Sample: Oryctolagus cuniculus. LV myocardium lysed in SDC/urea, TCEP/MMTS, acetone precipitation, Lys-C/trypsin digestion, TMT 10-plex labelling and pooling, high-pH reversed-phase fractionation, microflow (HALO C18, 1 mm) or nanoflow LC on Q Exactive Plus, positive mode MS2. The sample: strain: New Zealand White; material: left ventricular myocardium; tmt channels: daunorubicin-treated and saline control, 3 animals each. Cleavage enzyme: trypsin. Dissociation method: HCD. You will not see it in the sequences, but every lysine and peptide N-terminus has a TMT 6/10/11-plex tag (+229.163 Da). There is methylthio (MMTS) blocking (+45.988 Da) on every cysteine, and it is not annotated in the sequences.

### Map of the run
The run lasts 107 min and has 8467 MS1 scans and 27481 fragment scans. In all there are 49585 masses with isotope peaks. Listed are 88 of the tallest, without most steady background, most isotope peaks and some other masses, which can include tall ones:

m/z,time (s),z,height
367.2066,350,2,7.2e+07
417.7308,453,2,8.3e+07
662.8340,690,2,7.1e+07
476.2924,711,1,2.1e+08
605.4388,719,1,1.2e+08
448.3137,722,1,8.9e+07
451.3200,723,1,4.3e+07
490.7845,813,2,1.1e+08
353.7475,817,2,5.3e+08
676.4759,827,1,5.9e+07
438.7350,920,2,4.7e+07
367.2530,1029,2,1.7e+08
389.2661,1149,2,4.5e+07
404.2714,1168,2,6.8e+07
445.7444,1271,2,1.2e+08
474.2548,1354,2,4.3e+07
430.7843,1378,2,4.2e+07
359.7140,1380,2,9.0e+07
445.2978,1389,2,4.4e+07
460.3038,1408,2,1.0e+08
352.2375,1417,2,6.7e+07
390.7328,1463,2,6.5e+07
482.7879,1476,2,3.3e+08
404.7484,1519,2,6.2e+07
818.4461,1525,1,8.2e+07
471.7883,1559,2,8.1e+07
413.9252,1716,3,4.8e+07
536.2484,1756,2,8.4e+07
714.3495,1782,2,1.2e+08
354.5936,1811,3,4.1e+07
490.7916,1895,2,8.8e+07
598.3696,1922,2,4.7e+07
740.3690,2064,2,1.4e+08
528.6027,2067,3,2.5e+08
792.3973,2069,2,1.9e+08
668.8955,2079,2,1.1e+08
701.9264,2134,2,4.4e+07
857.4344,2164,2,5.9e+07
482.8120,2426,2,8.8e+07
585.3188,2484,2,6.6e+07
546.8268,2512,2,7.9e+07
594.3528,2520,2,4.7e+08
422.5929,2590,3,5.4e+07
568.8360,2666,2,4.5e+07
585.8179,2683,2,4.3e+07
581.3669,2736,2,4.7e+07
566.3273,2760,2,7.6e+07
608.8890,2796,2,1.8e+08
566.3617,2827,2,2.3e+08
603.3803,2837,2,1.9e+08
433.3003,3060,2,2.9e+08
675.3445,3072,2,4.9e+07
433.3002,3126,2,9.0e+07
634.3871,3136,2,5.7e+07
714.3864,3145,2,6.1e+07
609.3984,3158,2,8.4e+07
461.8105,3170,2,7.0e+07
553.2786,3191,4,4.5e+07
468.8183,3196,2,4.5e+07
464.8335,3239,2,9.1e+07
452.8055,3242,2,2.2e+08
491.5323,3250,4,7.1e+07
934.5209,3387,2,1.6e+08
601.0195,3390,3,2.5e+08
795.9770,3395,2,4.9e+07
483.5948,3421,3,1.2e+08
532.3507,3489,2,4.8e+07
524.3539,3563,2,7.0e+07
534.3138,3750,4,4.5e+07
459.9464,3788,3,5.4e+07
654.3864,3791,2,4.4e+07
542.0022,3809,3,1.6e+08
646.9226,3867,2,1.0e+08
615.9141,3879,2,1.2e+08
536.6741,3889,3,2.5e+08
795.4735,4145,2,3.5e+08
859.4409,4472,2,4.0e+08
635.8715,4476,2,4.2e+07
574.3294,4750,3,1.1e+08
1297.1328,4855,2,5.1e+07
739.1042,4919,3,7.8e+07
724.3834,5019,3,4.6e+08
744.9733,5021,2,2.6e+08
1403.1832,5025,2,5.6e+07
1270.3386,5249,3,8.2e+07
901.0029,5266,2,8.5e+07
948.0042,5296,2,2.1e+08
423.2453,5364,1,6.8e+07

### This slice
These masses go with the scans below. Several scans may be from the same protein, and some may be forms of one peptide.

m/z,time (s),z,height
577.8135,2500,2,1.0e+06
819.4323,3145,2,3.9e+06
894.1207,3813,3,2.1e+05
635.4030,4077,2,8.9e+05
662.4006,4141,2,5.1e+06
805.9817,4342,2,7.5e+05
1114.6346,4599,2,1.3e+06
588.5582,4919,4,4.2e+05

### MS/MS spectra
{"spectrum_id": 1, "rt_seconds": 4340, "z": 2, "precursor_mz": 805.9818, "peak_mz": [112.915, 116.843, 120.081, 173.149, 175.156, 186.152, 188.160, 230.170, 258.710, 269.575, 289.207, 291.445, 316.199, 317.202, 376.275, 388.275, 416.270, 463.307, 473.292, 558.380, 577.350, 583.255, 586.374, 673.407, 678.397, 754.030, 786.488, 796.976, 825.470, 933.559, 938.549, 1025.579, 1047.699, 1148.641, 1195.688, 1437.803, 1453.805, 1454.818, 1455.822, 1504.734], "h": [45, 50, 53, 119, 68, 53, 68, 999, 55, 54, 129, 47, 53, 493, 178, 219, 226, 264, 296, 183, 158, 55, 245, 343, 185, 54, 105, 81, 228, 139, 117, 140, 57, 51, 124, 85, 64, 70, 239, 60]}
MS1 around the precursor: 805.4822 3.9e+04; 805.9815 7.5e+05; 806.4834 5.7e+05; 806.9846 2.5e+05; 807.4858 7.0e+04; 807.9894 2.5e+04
Suggested sequence: SVGLSIFTNSK
Est. probability: 0.99
Interpreted peaks:
m/z 230.170: whole tag
m/z 317.202: b1
m/z 673.407: b5
m/z 473.292: b3
m/z 463.307: y2
m/z 586.374: b4
m/z 825.470: y5
m/z 416.270: b2
m/z 388.275: a2
m/z 678.397: y4
m/z 558.380: a4
m/z 376.275: y1
m/z 577.350: y3
m/z 1025.579: y7
m/z 933.559: b7
m/z 289.207: a1
m/z 1195.688: y9
m/z 938.549: y6
m/z 786.488: b6
m/z 796.976: p-18^2+
m/z 120.081: F immonium
m/z 1148.641: b9

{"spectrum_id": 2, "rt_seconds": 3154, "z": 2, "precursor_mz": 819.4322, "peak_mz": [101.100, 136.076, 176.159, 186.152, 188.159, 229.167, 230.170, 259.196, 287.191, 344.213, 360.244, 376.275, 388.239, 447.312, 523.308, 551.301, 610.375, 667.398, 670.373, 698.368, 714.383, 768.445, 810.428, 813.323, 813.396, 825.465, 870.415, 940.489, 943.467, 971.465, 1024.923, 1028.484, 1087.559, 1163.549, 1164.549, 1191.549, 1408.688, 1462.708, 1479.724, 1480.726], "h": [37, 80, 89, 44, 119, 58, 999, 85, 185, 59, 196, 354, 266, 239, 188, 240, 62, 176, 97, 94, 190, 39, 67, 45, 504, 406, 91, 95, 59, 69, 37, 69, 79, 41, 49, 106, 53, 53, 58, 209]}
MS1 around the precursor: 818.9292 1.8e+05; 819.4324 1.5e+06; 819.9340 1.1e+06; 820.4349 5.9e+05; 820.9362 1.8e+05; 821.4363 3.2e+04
Suggested sequence: GTYFDGTGYAK
Est. probability: 0.99
Interpreted peaks:
m/z 230.170: whole tag
m/z 813.396: b5
m/z 825.465: y6
m/z 376.275: y1
m/z 388.239: b2
m/z 551.301: b3
m/z 447.312: y2
m/z 360.244: a2
m/z 523.308: a3
m/z 287.191: b1
m/z 667.398: y4
m/z 1191.549: b9
m/z 670.373: a4
m/z 940.489: y7
m/z 698.368: b4
m/z 870.415: b6
m/z 259.196: a1
m/z 136.076: Y immonium
m/z 1087.559: y8
m/z 1028.484: b8
m/z 971.465: b7
m/z 810.428: p-18^2+
m/z 610.375: y3
m/z 943.467: a7
m/z 1164.549: a9 iso1
m/z 1163.549: a9
m/z 768.445: y5

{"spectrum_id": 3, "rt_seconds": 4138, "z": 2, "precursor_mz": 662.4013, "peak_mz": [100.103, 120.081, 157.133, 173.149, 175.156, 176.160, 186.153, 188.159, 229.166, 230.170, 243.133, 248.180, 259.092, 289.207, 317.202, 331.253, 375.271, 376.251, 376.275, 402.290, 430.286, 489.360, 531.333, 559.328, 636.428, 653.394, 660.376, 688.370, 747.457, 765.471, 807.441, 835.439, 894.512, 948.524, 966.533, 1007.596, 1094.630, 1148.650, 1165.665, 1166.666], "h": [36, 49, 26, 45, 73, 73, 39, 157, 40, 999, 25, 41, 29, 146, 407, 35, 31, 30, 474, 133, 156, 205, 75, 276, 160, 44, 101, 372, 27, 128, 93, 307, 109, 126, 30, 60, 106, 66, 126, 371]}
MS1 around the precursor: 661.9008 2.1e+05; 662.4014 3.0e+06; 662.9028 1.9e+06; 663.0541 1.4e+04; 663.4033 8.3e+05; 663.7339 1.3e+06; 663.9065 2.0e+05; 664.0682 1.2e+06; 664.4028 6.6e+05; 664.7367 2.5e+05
Suggested sequence: SLEEFIK
Est. probability: 0.90
Interpreted peaks:
m/z 230.170: whole tag
m/z 376.275: y1
m/z 317.202: b1
m/z 688.370: b4
m/z 835.439: b5
m/z 559.328: b3
m/z 489.360: y2
m/z 636.428: y3
m/z 430.286: b2
m/z 289.207: a1
m/z 402.290: a2
m/z 765.471: y4
m/z 948.524: b6
m/z 894.512: y5
m/z 660.376: a4
m/z 807.441: a5
m/z 531.333: a3
m/z 1007.596: y6
m/z 120.081: F immonium
m/z 653.394: p-18^2+
m/z 259.092: int(EE)
m/z 747.457: y4-18
m/z 243.133: int(LE)

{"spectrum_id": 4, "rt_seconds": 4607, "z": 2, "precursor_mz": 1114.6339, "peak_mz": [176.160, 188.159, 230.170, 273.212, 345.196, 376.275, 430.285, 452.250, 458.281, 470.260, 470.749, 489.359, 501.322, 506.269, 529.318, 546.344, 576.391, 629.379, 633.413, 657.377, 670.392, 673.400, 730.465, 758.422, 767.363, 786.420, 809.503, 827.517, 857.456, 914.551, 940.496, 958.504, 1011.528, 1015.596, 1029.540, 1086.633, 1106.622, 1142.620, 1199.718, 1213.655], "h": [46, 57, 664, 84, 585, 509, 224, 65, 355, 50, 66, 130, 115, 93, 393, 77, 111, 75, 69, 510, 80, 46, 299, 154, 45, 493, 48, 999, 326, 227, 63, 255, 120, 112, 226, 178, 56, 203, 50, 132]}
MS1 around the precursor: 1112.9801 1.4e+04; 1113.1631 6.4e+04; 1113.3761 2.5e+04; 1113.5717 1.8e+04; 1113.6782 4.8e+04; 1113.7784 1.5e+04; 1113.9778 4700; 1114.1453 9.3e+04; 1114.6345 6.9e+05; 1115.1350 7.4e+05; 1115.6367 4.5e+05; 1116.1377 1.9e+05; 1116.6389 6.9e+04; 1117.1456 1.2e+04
Suggested sequence: DLAQEATALATSPPGSLK
Est. probability: 0.99
Interpreted peaks:
m/z 827.517: y6
m/z 230.170: whole tag
m/z 345.196: b1
m/z 657.377: b4
m/z 376.275: y1
m/z 786.420: b5
m/z 529.318: b3
m/z 458.281: b2
m/z 857.456: b6
m/z 730.465: y5
m/z 958.504: b7
m/z 914.551: y7
m/z 1029.540: b8
m/z 430.285: a2
m/z 1142.620: b9
m/z 1086.633: y9
m/z 758.422: a5
m/z 1213.655: b10
m/z 489.359: y2
m/z 1011.528: b8-18
m/z 501.322: a3
m/z 1015.596: y8
m/z 576.391: y3
m/z 629.379: a4
m/z 633.413: y4
m/z 452.250: int(PPGSL)
m/z 940.496: b7-18
m/z 1199.718: y10
m/z 809.503: y6-18

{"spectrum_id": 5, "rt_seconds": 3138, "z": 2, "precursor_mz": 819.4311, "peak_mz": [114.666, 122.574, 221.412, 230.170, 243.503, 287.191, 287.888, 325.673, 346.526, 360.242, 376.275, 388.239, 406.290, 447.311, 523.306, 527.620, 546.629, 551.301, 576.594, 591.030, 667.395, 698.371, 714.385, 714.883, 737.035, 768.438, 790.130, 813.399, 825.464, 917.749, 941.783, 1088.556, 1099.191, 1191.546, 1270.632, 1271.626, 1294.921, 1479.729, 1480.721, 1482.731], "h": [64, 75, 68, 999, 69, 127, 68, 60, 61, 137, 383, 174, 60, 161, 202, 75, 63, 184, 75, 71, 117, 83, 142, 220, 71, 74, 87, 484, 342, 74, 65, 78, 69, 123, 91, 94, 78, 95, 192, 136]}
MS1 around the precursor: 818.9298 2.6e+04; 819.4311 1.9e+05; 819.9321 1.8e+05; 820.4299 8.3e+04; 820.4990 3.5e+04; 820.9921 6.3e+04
The same precursor as scan 2 and at about the same time. The peaks in common include that scan's b4, b5, b9, y1, y2, y4, y5 and y6.
Suggested sequence: GTYFDGTGYAK
Est. probability: 0.99
Interpreted peaks:
m/z 230.170: whole tag
m/z 813.399: b5
m/z 376.275: y1
m/z 825.464: y6
m/z 523.306: a3
m/z 551.301: b3
m/z 388.239: b2
m/z 447.311: y2
m/z 360.242: a2
m/z 287.191: b1
m/z 1191.546: b9
m/z 667.395: y4
m/z 698.371: b4
m/z 768.438: y5

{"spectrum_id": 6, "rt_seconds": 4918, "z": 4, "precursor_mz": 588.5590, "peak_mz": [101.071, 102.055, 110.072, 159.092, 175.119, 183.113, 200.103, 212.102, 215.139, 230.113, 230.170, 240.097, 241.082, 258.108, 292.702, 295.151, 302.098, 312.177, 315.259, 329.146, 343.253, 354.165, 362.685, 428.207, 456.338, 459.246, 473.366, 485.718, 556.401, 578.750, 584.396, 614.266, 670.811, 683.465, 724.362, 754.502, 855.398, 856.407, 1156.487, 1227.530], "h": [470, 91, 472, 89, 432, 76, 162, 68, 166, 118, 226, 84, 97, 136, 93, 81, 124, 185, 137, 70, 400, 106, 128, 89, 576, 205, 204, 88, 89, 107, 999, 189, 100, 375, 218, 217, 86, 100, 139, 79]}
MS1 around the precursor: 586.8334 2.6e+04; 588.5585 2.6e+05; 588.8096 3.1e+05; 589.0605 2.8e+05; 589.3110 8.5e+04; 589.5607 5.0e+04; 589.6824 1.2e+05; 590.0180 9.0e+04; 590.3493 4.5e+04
Suggested sequence: ILQVAQELAGEDMHQFHR
Est. probability: 0.99
Interpreted peaks:
m/z 584.396: b3
m/z 456.338: b2
m/z 110.072: H immonium
m/z 101.071: Q immonium
m/z 175.119: y1
m/z 343.253: b1
m/z 683.465: b4
m/z 230.170: whole tag
m/z 724.362: y5
m/z 754.502: b5
m/z 459.246: y3
m/z 614.266: y10^2+
m/z 312.177: y2
m/z 200.103: int(AQ)
m/z 1156.487: y9
m/z 315.259: a1
m/z 258.108: int(QE)
m/z 362.685: y5^2+
m/z 302.098: int(GED)
m/z 230.113: int(QE-28)
m/z 578.750: y9^2+
m/z 670.811: y11^2+
m/z 102.055: E immonium
m/z 556.401: a3
m/z 428.207: y6^2+
m/z 485.718: y7^2+
m/z 855.398: y6
m/z 240.097: int(QE-18)
m/z 295.151: y2-17
m/z 1227.530: y10
m/z 329.146: int(AQE)

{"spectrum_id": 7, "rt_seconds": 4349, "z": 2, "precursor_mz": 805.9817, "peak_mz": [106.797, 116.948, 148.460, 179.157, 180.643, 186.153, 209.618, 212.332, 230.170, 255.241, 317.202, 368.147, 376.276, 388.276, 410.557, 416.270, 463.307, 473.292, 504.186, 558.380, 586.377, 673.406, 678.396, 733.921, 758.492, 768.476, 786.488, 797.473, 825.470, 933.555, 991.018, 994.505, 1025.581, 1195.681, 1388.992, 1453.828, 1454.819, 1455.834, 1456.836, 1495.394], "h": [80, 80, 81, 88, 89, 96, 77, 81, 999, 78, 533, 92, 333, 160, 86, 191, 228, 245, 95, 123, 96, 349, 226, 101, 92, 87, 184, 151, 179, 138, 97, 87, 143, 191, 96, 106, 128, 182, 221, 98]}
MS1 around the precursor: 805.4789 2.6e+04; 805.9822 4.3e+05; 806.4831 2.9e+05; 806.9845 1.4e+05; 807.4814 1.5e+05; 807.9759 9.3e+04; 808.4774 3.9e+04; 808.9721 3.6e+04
Same precursor as scan 1 and at about the same time. The peaks in common include that scan's b6, b7, y1, y2, y4, y5, y7 and y9.
Suggested sequence: SVGLSIFTNSK
Est. probability: 0.99
Interpreted peaks:
m/z 230.170: whole tag
m/z 317.202: b1
m/z 673.406: b5
m/z 376.276: y1
m/z 473.292: b3
m/z 463.307: y2
m/z 678.396: y4
m/z 416.270: b2
m/z 1195.681: y9
m/z 786.488: b6
m/z 825.470: y5
m/z 388.276: a2
m/z 797.473: p-17^2+
m/z 1025.581: y7
m/z 933.555: b7
m/z 558.380: a4
m/z 586.377: b4
m/z 758.492: a6
m/z 768.476: b6-18

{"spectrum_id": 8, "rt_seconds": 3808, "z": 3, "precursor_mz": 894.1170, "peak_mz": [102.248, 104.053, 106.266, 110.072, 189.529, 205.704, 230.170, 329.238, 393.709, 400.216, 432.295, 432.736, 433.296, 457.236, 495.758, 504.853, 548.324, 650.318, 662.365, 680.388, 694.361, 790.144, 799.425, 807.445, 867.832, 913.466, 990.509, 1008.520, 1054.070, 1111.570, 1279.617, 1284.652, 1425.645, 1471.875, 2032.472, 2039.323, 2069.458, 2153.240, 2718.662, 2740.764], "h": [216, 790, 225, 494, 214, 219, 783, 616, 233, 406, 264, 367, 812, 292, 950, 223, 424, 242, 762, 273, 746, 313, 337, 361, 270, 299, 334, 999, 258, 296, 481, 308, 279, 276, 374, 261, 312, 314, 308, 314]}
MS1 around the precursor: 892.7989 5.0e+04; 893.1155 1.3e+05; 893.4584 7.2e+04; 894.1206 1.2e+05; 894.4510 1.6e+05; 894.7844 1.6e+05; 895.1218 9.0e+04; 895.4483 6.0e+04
Suggested sequence: VSYDLGSGMASVVSGQNHNDGK
Est. probability: 0.90
Interpreted peaks:
m/z 1008.520: b8
m/z 433.296: y2
m/z 104.053: M immonium
m/z 230.170: whole tag
m/z 662.365: y4
m/z 694.361: b4
m/z 329.238: b1
m/z 110.072: H immonium
m/z 1279.617: b11-18
m/z 548.324: y3
m/z 400.216: y5^2+
m/z 807.445: b5
m/z 799.425: y5
m/z 990.509: b8-18
m/z 1284.652: y10
m/z 913.466: y6
m/z 457.236: y6^2+

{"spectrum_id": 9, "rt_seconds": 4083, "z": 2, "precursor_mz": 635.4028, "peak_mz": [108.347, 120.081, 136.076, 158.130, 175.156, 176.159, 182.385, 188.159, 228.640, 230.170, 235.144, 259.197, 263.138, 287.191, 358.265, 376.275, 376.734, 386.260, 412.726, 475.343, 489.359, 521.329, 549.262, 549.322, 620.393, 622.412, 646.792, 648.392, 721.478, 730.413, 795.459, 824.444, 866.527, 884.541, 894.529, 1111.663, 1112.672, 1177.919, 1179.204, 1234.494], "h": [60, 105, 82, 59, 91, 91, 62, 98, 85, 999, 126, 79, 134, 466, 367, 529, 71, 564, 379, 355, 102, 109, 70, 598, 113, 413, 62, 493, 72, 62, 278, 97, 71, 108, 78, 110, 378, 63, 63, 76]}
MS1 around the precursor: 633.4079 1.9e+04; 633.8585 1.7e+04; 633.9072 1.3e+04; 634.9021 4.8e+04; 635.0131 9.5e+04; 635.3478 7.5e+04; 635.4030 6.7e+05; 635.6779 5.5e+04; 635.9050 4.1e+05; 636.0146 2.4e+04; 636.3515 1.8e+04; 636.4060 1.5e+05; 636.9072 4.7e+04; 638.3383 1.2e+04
Suggested sequence: GVYVFVK
Est. probability: 0.99
Interpreted peaks:
m/z 230.170: whole tag
m/z 549.322: b3
m/z 386.260: b2
m/z 376.275: y1
m/z 648.392: b4
m/z 287.191: b1
m/z 622.412: y3
m/z 358.265: a2
m/z 475.343: y2
m/z 795.459: b5
m/z 263.138: int(VY)
m/z 235.144: int(VY-28)
m/z 620.393: a4
m/z 521.329: a3
m/z 884.541: y5
m/z 120.081: F immonium
m/z 136.076: Y immonium
m/z 259.197: a1
m/z 894.529: b6
m/z 721.478: y4
m/z 866.527: a6

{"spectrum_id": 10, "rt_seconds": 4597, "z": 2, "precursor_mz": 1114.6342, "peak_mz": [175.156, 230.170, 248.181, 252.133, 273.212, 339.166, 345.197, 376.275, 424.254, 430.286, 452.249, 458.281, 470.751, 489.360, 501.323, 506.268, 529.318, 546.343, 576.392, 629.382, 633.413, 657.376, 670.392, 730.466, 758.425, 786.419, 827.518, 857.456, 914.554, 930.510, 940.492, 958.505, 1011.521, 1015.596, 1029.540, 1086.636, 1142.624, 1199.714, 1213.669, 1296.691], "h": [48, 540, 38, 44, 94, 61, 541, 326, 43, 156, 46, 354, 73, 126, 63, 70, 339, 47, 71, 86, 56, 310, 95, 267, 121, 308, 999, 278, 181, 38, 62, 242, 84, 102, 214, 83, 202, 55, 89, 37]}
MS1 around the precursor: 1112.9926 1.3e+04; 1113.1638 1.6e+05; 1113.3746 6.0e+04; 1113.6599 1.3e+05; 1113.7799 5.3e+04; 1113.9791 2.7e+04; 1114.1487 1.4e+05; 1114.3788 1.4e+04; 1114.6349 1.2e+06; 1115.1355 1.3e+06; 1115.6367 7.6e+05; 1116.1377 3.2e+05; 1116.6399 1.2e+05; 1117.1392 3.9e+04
Same precursor as scan 4 and at about the same time. Recurring here: scan 4's y3, y4, y5, y6, y7, y8, y9 and y10.
Suggested sequence: DLAQEATALATSPPGSLK
Est. probability: 0.99
Interpreted peaks:
m/z 827.518: y6
m/z 345.197: b1
m/z 230.170: whole tag
m/z 458.281: b2
m/z 529.318: b3
m/z 376.275: y1
m/z 657.376: b4
m/z 786.419: b5
m/z 857.456: b6
m/z 730.466: y5
m/z 958.505: b7
m/z 1029.540: b8
m/z 1142.624: b9
m/z 914.554: y7
m/z 430.286: a2
m/z 489.360: y2
m/z 758.425: a5
m/z 1015.596: y8
m/z 1213.669: b10
m/z 629.382: a4
m/z 1011.521: b8-18
m/z 1086.636: y9
m/z 576.392: y3
m/z 501.323: a3
m/z 940.492: b7-18
m/z 339.166: int(SPPG)
m/z 633.413: y4
m/z 1199.714: y10
m/z 452.249: int(PPGSL)
m/z 252.133: int(PPG)
m/z 930.510: a7
m/z 1296.691: b11-18

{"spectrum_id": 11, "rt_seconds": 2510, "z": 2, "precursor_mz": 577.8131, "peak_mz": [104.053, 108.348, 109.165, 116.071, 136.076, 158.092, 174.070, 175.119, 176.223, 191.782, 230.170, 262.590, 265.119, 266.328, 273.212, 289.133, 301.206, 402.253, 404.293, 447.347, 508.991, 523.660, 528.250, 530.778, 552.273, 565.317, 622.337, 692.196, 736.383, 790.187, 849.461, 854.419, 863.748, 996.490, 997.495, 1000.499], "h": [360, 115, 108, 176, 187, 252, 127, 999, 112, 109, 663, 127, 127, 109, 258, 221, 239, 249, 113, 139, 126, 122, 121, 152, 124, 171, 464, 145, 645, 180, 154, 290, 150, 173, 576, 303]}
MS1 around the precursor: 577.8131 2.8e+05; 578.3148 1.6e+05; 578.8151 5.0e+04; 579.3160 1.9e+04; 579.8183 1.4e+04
Suggested sequence: ATYGNIMR
Est. probability: 0.99
Interpreted peaks:
m/z 175.119: y1
m/z 230.170: whole tag
m/z 736.383: b5
m/z 622.337: b4
m/z 104.053: M immonium
m/z 854.419: y7
m/z 273.212: a1
m/z 158.092: y1-17
m/z 402.253: b2
m/z 301.206: b1
m/z 289.133: y2-17
m/z 136.076: Y immonium
m/z 565.317: b3
m/z 849.461: b6
m/z 265.119: int(TY)

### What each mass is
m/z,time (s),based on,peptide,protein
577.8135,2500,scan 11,ATYGNIMR,LAMA2
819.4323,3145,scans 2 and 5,GTYFDGTGYAK,LAMA2
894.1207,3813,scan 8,VSYDLGSGMASVVSGQNHNDGK,LAMA2
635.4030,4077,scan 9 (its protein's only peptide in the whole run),GVYVFVK,APOOL (rests on one peptide)
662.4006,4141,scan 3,SLEEFIK,LAMA2
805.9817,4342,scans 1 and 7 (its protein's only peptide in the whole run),SVGLSIFTNSK,Pregnancy zone protein (G1SQV9) (rests on one peptide)
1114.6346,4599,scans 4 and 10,DLAQEATALATSPPGSLK,LAMA2
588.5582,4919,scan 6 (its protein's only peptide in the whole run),ILQVAQELAGEDMHQFHR,TSNAX (rests on one peptide)

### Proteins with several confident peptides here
- Scans 2, 3, 4, 5, 8, 10 and 11: 5 peptides of Laminin subunit alpha-2 (LAMA2, G1SX80). These scans cover residues 1347-1354, 1681-1687, 1951-1968, 2404-2425 and 2945-2955 of its 3126 residues.